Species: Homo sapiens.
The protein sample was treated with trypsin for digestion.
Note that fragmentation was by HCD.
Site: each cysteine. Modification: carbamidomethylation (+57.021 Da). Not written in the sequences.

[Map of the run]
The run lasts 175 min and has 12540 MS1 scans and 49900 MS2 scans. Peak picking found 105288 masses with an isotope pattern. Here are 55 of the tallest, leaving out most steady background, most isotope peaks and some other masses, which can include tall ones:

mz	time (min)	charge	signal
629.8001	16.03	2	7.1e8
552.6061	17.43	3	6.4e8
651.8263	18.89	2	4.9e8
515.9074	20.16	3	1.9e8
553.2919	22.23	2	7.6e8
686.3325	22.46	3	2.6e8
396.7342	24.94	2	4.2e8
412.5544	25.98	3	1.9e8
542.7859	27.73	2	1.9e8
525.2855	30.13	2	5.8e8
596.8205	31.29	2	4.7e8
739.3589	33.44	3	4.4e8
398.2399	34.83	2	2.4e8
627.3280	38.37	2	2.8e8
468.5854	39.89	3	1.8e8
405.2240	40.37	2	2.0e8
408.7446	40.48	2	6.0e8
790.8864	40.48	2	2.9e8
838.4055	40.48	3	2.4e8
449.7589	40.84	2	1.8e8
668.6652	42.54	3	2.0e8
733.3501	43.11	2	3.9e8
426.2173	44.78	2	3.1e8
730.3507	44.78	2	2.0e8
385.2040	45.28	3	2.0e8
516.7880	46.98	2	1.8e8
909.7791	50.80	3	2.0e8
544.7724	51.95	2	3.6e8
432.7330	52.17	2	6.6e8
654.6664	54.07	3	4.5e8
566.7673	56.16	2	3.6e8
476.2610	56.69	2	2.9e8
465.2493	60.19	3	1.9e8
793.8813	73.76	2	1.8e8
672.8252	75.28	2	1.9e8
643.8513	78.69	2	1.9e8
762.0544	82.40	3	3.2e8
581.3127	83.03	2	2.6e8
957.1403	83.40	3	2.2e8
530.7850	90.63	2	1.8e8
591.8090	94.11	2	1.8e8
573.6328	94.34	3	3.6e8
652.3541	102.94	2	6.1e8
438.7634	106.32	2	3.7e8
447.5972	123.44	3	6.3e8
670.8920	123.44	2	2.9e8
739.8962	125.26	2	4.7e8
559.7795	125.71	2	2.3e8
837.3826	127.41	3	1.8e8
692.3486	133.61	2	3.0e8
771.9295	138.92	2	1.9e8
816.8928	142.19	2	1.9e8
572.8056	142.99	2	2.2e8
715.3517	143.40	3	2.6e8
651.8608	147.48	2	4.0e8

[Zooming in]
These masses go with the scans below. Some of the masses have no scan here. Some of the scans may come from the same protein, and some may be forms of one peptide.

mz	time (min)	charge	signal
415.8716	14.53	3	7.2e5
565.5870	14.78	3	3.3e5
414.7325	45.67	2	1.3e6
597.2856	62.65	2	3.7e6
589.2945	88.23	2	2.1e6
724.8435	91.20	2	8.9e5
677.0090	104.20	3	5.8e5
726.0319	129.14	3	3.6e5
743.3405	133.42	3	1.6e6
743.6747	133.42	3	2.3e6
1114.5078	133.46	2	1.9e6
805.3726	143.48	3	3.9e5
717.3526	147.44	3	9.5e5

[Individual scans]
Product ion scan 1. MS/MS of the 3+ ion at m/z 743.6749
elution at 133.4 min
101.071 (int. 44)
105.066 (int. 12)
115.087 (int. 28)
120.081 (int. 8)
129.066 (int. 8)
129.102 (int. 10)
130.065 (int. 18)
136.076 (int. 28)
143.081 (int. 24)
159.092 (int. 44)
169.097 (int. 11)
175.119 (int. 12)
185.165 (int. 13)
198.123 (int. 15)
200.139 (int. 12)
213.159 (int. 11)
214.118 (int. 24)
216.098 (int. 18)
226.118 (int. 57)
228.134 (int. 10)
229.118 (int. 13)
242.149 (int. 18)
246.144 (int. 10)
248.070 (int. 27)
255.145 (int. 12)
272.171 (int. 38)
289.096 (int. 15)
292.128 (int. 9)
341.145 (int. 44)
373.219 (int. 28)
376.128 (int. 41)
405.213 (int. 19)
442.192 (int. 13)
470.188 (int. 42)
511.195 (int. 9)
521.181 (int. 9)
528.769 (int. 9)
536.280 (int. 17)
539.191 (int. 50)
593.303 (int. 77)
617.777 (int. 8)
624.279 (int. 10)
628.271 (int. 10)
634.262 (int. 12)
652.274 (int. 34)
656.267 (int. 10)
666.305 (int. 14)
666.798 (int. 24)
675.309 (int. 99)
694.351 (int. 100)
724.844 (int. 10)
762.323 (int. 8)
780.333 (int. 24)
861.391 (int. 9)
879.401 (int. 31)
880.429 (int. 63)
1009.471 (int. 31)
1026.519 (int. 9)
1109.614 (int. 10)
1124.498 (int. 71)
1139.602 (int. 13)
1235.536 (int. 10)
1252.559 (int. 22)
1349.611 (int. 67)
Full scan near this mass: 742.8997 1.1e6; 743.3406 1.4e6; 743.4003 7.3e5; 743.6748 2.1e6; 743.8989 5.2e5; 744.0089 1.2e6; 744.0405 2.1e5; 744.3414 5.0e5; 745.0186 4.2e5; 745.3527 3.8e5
Labelled peaks: 175.12 y1 +R, 272.17 y2 +P, 373.22 y3 +T, 536.28 y4 +Y, 593.30 y5 +G, 694.35 y6 +T, 880.43 y7 +W, 1009.47 y8 +E, 1124.50 y9 +D, 1252.56 y10 +Q, 1349.61 y11 +P, 675.31 y11(2+), 724.84 y12(2+) +V, 248.07 b2 +SC, 376.13 b3 +Q, 539.19 b4 +Y, 652.27 b5 +L, 780.33 b6 +Q, 879.40 b7 +V, 255.15 y2-17, 1235.54 y10-17, 617.78 y10-18(2+), 666.31 y11-18(2+), 666.80 y11-17(2+), 521.18 b4-18, 634.26 b5-18, 762.32 b6-18, 861.39 b7-18, 511.20 a4, 624.28 a5, 198.12 internal-PQ-28, 200.14 internal-QV-28, 226.12 internal-PQ, 228.13 internal-QV, 242.15 internal-LQ, 289.10 internal-CQ, 292.13 internal-QY, 341.15 internal-PQD, 405.21 internal-QYL, 470.19 internal-PQDE, 656.27 internal-PQDEW, 101.07 Q immonium, 136.08 Y immonium, 159.09 W immonium
Hits: {"SCQYLQVPQDEWTGYTPR via the M+1 peak": "firm"}
From: Disks large-associated protein 1 (DLGAP1, O14490)

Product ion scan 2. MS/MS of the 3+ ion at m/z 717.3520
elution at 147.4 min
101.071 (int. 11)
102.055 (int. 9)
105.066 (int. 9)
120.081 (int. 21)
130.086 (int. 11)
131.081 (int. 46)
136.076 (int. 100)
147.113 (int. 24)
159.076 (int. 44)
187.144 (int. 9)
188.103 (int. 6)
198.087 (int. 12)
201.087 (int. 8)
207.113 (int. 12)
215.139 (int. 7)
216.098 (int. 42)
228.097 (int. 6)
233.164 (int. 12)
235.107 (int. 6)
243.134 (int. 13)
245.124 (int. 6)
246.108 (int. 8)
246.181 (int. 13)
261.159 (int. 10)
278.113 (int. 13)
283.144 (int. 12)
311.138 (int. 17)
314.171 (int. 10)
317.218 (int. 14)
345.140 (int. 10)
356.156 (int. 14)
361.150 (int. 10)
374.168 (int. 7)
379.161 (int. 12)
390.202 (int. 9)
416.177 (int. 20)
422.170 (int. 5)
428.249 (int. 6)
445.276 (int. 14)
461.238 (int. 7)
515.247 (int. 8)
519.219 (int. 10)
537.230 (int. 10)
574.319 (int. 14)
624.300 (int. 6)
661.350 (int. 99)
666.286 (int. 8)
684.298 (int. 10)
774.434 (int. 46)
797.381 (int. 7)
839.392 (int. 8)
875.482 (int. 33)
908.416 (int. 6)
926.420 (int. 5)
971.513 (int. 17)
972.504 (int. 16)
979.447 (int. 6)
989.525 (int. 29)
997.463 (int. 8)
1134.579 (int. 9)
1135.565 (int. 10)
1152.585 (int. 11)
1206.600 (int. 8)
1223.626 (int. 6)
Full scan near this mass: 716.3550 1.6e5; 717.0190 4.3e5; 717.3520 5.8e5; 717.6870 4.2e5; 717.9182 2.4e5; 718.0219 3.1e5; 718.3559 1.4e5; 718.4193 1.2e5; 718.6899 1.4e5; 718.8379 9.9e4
Labelled peaks: 147.11 y1 +K, 246.18 y2 +V, 317.22 y3 +A, 445.28 y4 +Q, 574.32 y5 +E, 661.35 y6 +S, 774.43 y7 +I, 875.48 y8 +T, 989.53 y9 +N, 1152.59 y10 +Y, 1223.63 y11 +A, 159.08 b2 +SA, 246.11 b3 +S, 374.17 b4 +Q, 537.23 b5 +Y, 684.30 b6 +F, 797.38 b7 +L, 926.42 b8 +E, 997.46 b9 +A, 130.09 y1-17, 428.25 y4-17, 971.51 y9-18, 972.50 y9-17, 1134.58 y10-18, 1135.57 y10-17, 1206.60 y11-17, 228.10 b3-18, 356.16 b4-18, 519.22 b5-18, 666.29 b6-18, 908.42 b8-18, 979.45 b9-18, 131.08 a2, 187.14 internal-TI-28, 188.10 internal-SQ-28, 198.09 internal-SQ-18, 201.09 internal-EA, 207.11 internal-AY-28, 215.14 internal-TI, 216.10 internal-SQ, 233.16 internal-FL-28, 235.11 internal-AY, 243.13 internal-LE, 261.16 internal-FL, 278.11 internal-YN, 283.14 internal-YF-28, 311.14 internal-YF, 314.17 internal-LEA, 345.14 internal-SEQ, 361.15 internal-SQY-18, 379.16 internal-SQY, 390.20 internal-FLE, 416.18 internal-SEQA, 461.24 internal-FLEA, 101.07 Q immonium, 102.06 E immonium, 120.08 F immonium, 136.08 Y immonium
Hits: {"SASQYFLEAYNTISEQAVK via the M+1 peak": "firm"}
From: Disks large-associated protein 1 (DLGAP1, O14490)

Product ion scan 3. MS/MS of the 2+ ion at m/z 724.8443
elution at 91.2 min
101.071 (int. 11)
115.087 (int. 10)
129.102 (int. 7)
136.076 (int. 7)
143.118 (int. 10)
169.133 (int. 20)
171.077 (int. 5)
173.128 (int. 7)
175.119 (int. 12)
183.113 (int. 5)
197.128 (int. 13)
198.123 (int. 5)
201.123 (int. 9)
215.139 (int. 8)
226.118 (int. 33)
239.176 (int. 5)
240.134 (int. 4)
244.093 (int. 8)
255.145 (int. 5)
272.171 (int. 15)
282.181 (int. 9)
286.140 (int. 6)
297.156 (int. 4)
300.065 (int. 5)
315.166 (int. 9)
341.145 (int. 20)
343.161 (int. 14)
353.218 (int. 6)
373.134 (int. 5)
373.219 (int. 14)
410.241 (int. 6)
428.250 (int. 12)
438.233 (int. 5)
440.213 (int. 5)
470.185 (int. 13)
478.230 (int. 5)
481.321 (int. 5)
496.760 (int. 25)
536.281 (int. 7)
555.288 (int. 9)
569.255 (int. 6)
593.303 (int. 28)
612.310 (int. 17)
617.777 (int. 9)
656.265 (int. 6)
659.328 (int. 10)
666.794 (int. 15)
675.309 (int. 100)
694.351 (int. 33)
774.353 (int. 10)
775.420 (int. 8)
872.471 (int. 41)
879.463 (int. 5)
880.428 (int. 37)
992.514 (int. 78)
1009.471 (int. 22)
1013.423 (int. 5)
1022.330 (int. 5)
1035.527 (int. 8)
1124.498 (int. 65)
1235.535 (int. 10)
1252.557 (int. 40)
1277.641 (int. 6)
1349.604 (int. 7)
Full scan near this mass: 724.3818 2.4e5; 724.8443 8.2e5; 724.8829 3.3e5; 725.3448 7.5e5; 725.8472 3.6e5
Labelled peaks: 175.12 y1 +R, 272.17 y2 +P, 373.22 y3 +T, 536.28 y4 +Y, 593.30 y5 +G, 694.35 y6 +T, 880.43 y7 +W, 1009.47 y8 +E, 1124.50 y9 +D, 1252.56 y10 +Q, 1349.60 y11 +P, 675.31 y11(2+), 197.13 b2 +VP, 440.21 b4 +QD, 569.26 b5 +E, 255.15 y2-17, 1235.54 y10-17, 617.78 y10-18(2+), 666.79 y11-17(2+), 169.13 a2, 198.12 internal-PQ-28, 226.12 internal-PQ, 244.09 internal-QD, 341.15 internal-PQD, 373.13 internal-QDE, 470.19 internal-PQDE, 656.27 internal-PQDEW, 101.07 Q immonium, 136.08 Y immonium
Hits: {"VPQDEWTGYTPR": "firm"}
From: Disks large-associated protein 1 (DLGAP1, O14490)

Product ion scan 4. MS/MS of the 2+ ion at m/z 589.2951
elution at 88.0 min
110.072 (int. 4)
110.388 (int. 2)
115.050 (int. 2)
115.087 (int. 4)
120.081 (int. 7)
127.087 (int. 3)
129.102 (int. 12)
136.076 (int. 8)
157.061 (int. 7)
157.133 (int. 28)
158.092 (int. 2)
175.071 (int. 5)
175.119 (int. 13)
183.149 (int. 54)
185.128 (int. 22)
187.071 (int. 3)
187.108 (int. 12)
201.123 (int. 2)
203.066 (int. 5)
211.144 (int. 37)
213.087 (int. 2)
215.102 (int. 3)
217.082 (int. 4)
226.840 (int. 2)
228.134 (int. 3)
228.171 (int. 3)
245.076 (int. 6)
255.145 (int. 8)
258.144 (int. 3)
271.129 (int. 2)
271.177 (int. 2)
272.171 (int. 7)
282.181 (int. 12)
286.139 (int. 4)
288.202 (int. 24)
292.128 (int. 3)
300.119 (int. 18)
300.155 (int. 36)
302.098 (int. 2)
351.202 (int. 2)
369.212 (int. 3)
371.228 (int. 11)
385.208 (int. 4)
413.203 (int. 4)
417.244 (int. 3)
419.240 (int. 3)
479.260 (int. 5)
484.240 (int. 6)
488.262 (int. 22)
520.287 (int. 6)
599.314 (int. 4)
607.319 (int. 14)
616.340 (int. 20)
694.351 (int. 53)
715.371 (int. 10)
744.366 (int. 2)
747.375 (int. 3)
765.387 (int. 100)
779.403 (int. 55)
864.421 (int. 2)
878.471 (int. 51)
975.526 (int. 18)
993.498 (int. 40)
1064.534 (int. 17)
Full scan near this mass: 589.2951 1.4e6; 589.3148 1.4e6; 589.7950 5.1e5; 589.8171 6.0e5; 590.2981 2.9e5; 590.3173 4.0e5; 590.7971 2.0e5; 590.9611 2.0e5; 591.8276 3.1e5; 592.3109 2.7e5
Labelled peaks: 175.12 y1 +R, 272.17 y2 +P, 419.24 y3 +F, 520.29 y4 +T, 607.32 y5 +S, 694.35 y6 +S, 765.39 y7 +A, 878.47 y8 +L, 975.53 y9 +P, 488.26 y9(2+), 203.07 b2 +SD, 300.12 b3 +P, 413.20 b4 +L, 484.24 b5 +A, 158.09 y1-17, 255.15 y2-17, 747.38 y7-18, 479.26 y9-18(2+), 175.07 a2, 385.21 a4, 157.13 internal-LA-28, 183.15 internal-PL-28, 185.13 internal-LA, 211.14 internal-PL, 213.09 internal-DP, 282.18 internal-PLA, 369.21 internal-PLAS, 120.08 F immonium
Hits: {"SDPLASSTFPR": "firm"}
From: Disks large-associated protein 1 (DLGAP1, O14490)

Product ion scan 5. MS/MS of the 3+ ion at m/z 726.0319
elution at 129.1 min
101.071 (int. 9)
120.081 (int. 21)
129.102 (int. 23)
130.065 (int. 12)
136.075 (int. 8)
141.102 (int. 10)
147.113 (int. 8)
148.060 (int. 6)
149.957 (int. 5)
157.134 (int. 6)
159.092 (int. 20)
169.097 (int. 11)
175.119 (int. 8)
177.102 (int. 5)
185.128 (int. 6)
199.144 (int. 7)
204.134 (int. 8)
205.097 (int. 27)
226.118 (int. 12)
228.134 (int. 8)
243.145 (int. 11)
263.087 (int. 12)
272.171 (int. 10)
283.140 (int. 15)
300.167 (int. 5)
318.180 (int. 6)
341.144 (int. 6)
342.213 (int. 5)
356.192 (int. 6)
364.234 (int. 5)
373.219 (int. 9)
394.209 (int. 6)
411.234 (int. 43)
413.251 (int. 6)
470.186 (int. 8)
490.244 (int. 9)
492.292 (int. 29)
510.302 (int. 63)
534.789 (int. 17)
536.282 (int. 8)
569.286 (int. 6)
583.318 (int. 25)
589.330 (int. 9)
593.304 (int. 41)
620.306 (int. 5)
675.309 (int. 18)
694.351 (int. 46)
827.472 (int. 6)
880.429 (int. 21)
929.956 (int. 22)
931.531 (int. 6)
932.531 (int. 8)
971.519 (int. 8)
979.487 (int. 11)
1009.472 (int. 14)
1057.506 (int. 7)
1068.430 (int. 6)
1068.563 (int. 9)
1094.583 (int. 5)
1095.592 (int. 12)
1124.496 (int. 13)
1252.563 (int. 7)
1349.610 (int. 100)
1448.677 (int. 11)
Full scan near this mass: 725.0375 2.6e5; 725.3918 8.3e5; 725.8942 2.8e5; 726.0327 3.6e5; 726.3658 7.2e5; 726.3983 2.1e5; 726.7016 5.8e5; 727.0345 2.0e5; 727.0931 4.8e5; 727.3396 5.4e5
Relative to scan 3, the neutral mass is about 727.40 Da heavier. Recurring here: that scan's y5, y6, y7, y8, y9, y10, y11 and y11(2+).
Labelled peaks: 175.12 y1 +R, 272.17 y2 +P, 373.22 y3 +T, 536.28 y4 +Y, 593.30 y5 +G, 694.35 y6 +T, 880.43 y7 +W, 1009.47 y8 +E, 1124.50 y9 +D, 1252.56 y10 +Q, 1349.61 y11 +P, 675.31 y11(2+), 1448.68 y12 +V, 929.96 y16(2+), 620.31 y16(3+), 205.10 b2 +FG, 318.18 b3 +I, 827.47 b8, 356.19 y3-17, 300.17 b3-18, 177.10 a2, 141.10 internal-PA-28, 169.10 internal-PA, 226.12 internal-PQ, 243.15 internal-NK, 283.14 internal-PAN, 341.14 internal-PQD, 342.21 internal-NKV, 411.23 internal-PANK, 413.25 internal-ANKV, 470.19 internal-PQDE, 510.30 internal-PANKV, 101.07 Q immonium, 120.08 F immonium, 136.08 Y immonium, 159.09 W immonium
Hits: {"FGIPANKVPQDEWTGYTPR": "firm"}
From: a variant or close relative of Disks large-associated protein 1 (DLGAP1, O14490)

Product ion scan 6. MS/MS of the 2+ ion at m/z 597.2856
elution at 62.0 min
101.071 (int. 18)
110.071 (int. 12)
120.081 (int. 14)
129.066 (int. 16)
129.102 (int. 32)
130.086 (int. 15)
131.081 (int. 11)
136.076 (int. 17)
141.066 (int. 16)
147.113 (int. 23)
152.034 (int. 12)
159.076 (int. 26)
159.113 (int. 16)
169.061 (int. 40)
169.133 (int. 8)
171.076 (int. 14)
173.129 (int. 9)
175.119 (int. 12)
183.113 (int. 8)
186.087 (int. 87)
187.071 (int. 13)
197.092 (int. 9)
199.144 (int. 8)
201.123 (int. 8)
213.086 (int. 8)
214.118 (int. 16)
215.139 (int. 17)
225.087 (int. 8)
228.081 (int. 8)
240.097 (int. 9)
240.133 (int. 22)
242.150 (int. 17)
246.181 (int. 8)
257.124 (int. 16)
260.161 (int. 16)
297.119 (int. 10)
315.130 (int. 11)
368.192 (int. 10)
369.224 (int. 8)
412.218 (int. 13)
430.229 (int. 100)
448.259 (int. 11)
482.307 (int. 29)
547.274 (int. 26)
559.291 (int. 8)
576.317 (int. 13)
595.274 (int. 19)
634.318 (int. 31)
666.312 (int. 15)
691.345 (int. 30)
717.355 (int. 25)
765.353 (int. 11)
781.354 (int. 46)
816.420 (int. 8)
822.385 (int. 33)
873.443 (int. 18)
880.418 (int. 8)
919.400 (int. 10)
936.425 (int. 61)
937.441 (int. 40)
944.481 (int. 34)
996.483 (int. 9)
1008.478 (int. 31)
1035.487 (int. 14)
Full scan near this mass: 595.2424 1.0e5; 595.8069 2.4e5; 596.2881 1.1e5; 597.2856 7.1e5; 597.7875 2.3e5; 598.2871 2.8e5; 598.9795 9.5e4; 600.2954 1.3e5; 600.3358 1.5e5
Labelled peaks: 147.11 y1 +K, 246.18 y2 +V, 448.26 y4 +AM, 576.32 y5 +Q, 691.35 y6 +D, 822.39 y7 +M, 936.43 y8 +N, 1035.49 y9 +V, 159.08 b2 +AS, 129.10 y1-18, 130.09 y1-17, 559.29 y5-17, 919.40 y8-17, 141.07 b2-18, 240.13 b3-18, 131.08 a2, 315.13 internal-DQA, 101.07 Q immonium
Hits: {"ASVNMDQAMVK": "firm"}
From: Disks large-associated protein 1 (DLGAP1, O14490)

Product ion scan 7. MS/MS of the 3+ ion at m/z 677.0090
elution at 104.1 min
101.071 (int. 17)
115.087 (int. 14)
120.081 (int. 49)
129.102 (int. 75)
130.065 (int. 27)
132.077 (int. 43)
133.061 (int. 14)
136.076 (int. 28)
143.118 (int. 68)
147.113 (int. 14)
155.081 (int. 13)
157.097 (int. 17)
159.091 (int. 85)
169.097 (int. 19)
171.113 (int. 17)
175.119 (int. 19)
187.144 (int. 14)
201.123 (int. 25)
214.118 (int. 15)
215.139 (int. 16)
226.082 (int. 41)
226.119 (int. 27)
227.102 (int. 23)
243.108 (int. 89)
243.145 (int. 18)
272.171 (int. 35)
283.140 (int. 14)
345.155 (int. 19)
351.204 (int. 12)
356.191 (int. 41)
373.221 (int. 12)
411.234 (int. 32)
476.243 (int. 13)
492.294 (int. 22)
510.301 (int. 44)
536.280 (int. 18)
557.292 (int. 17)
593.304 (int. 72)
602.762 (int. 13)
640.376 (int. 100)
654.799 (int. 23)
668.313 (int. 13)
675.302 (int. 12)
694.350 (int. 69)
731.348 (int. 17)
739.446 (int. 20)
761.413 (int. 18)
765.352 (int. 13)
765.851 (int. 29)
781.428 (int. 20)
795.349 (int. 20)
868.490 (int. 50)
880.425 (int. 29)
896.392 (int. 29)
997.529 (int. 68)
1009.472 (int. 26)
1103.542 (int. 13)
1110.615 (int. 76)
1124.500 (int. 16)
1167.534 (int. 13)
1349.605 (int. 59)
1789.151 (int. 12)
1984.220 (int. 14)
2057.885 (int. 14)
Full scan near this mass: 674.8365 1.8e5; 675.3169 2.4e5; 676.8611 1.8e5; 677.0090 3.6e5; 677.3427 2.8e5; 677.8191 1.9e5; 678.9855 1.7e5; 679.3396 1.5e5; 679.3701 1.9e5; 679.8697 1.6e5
Relative to scan 5, this peptide measures about 147.07 Da lighter. The peaks in common include scan 5's y3, y4, y5, y6, y7, y8, y9 and y11. Moved by the same mass: that scan's b3 to 171.11 (b2 here).
Labelled peaks: 175.12 y1 +R, 272.17 y2 +P, 373.22 y3 +T, 536.28 y4 +Y, 593.30 y5 +G, 694.35 y6 +T, 880.43 y7 +W, 1009.47 y8 +E, 1124.50 y9 +D, 1349.61 y11 +PQ, 171.11 b2 +GI, 356.19 y3-17, 143.12 a2, 283.14 internal-PAN, 345.16 internal-WTG, 411.23 internal-PANK, 510.30 internal-PANKV, 101.07 Q immonium, 136.08 Y immonium, 159.09 W immonium
Hits: {"GIPANKVPQDEWTGYTPR": "firm"}
From: a variant or close relative of Disks large-associated protein 1 (DLGAP1, O14490)

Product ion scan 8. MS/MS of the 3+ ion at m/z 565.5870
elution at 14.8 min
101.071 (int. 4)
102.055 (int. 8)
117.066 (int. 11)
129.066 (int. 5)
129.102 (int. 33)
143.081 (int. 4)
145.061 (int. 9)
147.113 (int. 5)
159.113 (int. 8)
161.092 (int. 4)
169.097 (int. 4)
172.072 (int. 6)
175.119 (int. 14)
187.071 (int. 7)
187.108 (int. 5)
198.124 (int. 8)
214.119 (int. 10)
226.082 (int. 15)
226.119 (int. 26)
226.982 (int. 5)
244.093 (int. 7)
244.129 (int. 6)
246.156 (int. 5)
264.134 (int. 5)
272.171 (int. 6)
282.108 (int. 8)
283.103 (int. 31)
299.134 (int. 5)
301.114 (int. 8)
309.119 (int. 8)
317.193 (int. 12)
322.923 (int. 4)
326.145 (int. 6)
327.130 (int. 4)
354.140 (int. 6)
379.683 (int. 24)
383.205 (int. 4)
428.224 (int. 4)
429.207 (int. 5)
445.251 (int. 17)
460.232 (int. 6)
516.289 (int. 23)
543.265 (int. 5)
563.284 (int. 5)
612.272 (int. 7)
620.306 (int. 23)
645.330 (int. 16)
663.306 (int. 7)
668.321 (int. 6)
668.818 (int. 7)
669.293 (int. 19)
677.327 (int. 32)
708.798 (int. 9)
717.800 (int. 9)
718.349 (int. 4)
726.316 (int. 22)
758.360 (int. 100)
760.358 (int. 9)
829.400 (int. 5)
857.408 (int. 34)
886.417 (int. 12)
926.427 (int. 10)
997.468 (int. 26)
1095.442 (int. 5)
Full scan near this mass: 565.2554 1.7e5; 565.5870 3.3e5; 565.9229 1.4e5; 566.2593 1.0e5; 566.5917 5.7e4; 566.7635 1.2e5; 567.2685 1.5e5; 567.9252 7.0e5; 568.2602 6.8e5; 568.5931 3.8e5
Labelled peaks: 175.12 y1 +R, 246.16 y2 +A, 317.19 y3 +A, 445.25 y4 +Q, 516.29 y5 +A, 645.33 y6 +E, 760.36 y7 +D, 857.41 y8 +P, 429.21 y8(2+), 1095.44 y10 +AS[Phospho], 612.27 y11(2+) +K, 669.29 y13(2+) +GG, 726.32 y14(2+) +N, 145.06 b2 +GS, 244.13 b3 +V, 428.22 y4-17, 926.43 y9-98, 997.47 y10-98, 563.28 y11-98(2+), 620.31 y13-98(2+), 677.33 y14-98(2+), 717.80 y14-17(2+), 226.12 b3-18, 117.07 a2, 143.08 internal-AA, 159.11 internal-SV-28, 169.10 internal-SV-18, 172.07 internal-NG, 187.11 internal-SV, 214.12 internal-VN, 101.07 Q immonium, 102.06 E immonium
Hits: {"GSVNGGKAS[Phospho]PDEAQAAR": "firm"}
From: Disks large-associated protein 1 (DLGAP1, O14490)

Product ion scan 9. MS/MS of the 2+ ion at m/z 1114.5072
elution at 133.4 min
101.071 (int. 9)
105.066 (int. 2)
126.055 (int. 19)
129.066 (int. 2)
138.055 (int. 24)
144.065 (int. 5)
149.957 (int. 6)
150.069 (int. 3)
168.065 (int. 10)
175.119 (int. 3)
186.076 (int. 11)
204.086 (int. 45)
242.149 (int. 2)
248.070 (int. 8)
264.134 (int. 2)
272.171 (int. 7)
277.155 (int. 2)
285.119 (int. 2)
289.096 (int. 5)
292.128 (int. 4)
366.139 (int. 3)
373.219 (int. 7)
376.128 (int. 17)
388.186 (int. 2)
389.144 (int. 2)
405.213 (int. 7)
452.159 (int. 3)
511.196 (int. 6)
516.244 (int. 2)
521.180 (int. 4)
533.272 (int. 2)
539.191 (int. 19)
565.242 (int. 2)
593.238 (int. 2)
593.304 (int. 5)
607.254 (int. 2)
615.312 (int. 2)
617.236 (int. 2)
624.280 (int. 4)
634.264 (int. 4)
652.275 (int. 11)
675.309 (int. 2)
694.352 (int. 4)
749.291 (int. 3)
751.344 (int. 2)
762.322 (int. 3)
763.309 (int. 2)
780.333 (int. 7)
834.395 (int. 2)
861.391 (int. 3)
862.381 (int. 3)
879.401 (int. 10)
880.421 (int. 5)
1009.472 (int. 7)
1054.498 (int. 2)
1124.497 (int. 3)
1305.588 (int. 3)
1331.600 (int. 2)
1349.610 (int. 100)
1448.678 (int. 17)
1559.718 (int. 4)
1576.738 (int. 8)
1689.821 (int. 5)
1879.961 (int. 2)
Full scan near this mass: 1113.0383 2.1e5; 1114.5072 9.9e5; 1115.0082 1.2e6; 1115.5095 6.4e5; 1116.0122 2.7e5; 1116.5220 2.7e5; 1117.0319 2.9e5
Compared with scan 3, the neutral mass is about 779.33 Da heavier. The peaks in common include scan 3's y2, y3, y5, y6, y8, y9, y11 and y11(2+).
Labelled peaks: 175.12 y1 +R, 272.17 y2 +P, 373.22 y3 +T, 593.30 y5 +GY, 694.35 y6 +T, 1009.47 y8 +EW, 1124.50 y9 +D, 1349.61 y11 +PQ, 675.31 y11(2+), 1448.68 y12 +V, 1576.74 y13 +Q, 1689.82 y14 +L, 248.07 b2 +SC, 376.13 b3 +Q, 539.19 b4 +Y, 652.28 b5 +L, 780.33 b6 +Q, 879.40 b7 +V, 1331.60 y11-18, 1559.72 y13-17, 521.18 b4-18, 634.26 b5-18, 762.32 b6-18, 763.31 b6-17, 861.39 b7-18, 862.38 b7-17, 511.20 a4, 624.28 a5, 242.15 internal-LQ, 264.13 internal-QY-28, 277.16 internal-YL, 289.10 internal-CQ, 292.13 internal-QY, 405.21 internal-QYL, 452.16 internal-CQY, 533.27 internal-QYLQ, 565.24 internal-CQYL, 101.07 Q immonium
Hits: {"SCQYLQVPQDEWTGYTPR": "firm"}
From: Disks large-associated protein 1 (DLGAP1, O14490)

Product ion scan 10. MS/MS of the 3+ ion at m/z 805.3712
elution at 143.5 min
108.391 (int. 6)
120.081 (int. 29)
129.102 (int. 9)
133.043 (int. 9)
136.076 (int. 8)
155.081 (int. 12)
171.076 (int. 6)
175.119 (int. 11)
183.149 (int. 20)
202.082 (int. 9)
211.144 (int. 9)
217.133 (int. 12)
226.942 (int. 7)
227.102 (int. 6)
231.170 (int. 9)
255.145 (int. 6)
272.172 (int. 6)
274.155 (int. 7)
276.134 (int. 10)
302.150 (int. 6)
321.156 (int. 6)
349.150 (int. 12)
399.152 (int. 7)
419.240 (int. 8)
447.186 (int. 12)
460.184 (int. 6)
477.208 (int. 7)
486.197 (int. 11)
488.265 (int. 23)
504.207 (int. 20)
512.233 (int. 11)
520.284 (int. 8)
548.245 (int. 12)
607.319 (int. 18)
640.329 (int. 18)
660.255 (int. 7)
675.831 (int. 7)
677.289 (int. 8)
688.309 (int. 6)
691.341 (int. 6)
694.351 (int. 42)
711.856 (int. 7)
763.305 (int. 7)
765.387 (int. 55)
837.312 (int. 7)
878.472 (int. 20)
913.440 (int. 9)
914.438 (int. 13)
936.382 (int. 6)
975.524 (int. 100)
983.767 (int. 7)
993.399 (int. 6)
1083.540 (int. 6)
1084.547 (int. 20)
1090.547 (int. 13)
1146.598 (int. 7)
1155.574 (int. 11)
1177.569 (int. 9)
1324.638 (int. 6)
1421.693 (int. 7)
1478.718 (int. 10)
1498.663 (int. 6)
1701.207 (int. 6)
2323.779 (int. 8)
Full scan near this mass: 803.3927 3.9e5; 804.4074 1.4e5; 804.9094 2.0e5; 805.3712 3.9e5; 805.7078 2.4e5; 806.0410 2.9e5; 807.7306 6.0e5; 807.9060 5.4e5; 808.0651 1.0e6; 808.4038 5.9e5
Against scan 4, this peptide measures about 1236.52 Da heavier. The peaks in common include scan 4's y3, y4, y5, y6, y7, y8, y9 and y9(2+).
Labelled peaks: 175.12 y1 +R, 272.17 y2 +P, 419.24 y3 +F, 520.28 y4 +T, 607.32 y5 +S, 694.35 y6 +S, 765.39 y7 +A, 878.47 y8 +L, 975.52 y9 +P, 488.27 y9(2+), 1090.55 y10 +D, 1177.57 y11 +S, 1324.64 y12 +F, 1421.69 y13 +P, 1478.72 y14 +G, 202.08 b2 +NS, 349.15 b3 +F, 477.21 b4 +Q, 548.25 b5 +A, 677.29 b6 +E, 837.31 b7 +C, 936.38 b8 +V, 993.40 b9 +G, 255.15 y2-17, 460.18 b4-17, 660.26 b6-17, 321.16 a3, 155.08 internal-GP, 183.15 internal-PL-28, 211.14 internal-PL, 276.13 internal-FQ, 302.15 internal-GPF, 447.19 internal-PFSD, 120.08 F immonium, 133.04 C(cam) immonium
Hits: {"NSFQAECVGPFSDPLASSTFPR": "firm"}
From: Disks large-associated protein 1 (DLGAP1, O14490)

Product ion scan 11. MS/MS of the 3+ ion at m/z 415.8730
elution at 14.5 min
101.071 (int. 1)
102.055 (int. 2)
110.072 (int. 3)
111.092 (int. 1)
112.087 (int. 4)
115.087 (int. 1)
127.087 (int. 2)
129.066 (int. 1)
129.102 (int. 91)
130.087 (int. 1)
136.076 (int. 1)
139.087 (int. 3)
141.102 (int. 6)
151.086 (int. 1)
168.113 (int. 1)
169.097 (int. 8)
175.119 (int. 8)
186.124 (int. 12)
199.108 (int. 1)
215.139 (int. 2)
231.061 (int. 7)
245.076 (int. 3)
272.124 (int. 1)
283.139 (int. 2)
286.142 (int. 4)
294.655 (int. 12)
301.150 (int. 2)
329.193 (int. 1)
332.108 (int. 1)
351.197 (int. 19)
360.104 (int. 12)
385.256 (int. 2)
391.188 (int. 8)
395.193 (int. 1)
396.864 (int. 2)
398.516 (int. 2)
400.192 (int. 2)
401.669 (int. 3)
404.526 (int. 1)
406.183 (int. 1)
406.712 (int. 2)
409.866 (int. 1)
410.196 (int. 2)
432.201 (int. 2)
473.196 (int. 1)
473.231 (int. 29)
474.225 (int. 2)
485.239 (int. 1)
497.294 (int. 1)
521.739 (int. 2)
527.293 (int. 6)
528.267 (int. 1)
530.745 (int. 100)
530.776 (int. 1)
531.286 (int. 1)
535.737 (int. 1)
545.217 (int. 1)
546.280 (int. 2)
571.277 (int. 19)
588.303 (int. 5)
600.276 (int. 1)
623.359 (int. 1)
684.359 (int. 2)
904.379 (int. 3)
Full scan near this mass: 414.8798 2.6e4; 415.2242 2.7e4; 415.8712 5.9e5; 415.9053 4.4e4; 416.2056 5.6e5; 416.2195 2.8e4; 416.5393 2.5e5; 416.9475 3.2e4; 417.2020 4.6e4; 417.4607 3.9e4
Labelled peaks: 175.12 y1 +R, 588.30 y4 +PCR, 294.66 y4(2+), 351.20 y5(2+) +I, 473.23 y7(2+) +DE, 530.75 y8(2+) +D, 396.86 y9(3+) +K, 186.12 b2 +GK, 301.15 b3 +D, 545.22 b5 +DE, 474.23 y3-17, 571.28 y4-17, 286.14 y4-17(2+), 684.36 y5-17, 406.71 y6-18(2+), 521.74 y8-18(2+), 168.11 b2-18, 169.10 b2-17, 283.14 b3-18, 409.87 parent-18(3+), 410.20 parent-17(3+), 231.06 internal-DD, 245.08 internal-DE, 360.10 internal-DDE, 102.06 E immonium, 112.09 R-17 immonium
Hits: {"GKDDEIPCRR": "firm"}
From: Disks large-associated protein 1 (DLGAP1, O14490)

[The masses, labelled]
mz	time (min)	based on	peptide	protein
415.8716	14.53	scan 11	GKDDEIPCRR	DLGAP1
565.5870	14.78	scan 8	GSVNGGKAS[Phospho]PDEAQAAR	DLGAP1
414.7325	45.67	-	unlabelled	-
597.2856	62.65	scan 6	ASVNMDQAMVK	DLGAP1
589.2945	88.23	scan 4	SDPLASSTFPR	DLGAP1
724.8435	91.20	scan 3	VPQDEWTGYTPR	DLGAP1
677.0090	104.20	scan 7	GIPANKVPQDEWTGYTPR	a variant or close relative of DLGAP1
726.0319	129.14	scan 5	FGIPANKVPQDEWTGYTPR	a variant or close relative of DLGAP1
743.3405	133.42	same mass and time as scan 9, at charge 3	SCQYLQVPQDEWTGYTPR	DLGAP1
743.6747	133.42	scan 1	SCQYLQVPQDEWTGYTPR via the M+1 peak	DLGAP1
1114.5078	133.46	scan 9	SCQYLQVPQDEWTGYTPR	DLGAP1
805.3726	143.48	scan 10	NSFQAECVGPFSDPLASSTFPR	DLGAP1
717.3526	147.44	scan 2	SASQYFLEAYNTISEQAVK via the M+1 peak	DLGAP1

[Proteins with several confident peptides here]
- Scans 1, 2, 3, 4, 5, 6, 7, 8, 9, 10 and 11: 10 peptides of Disks large-associated protein 1 (DLGAP1, O14490) or of its close relatives.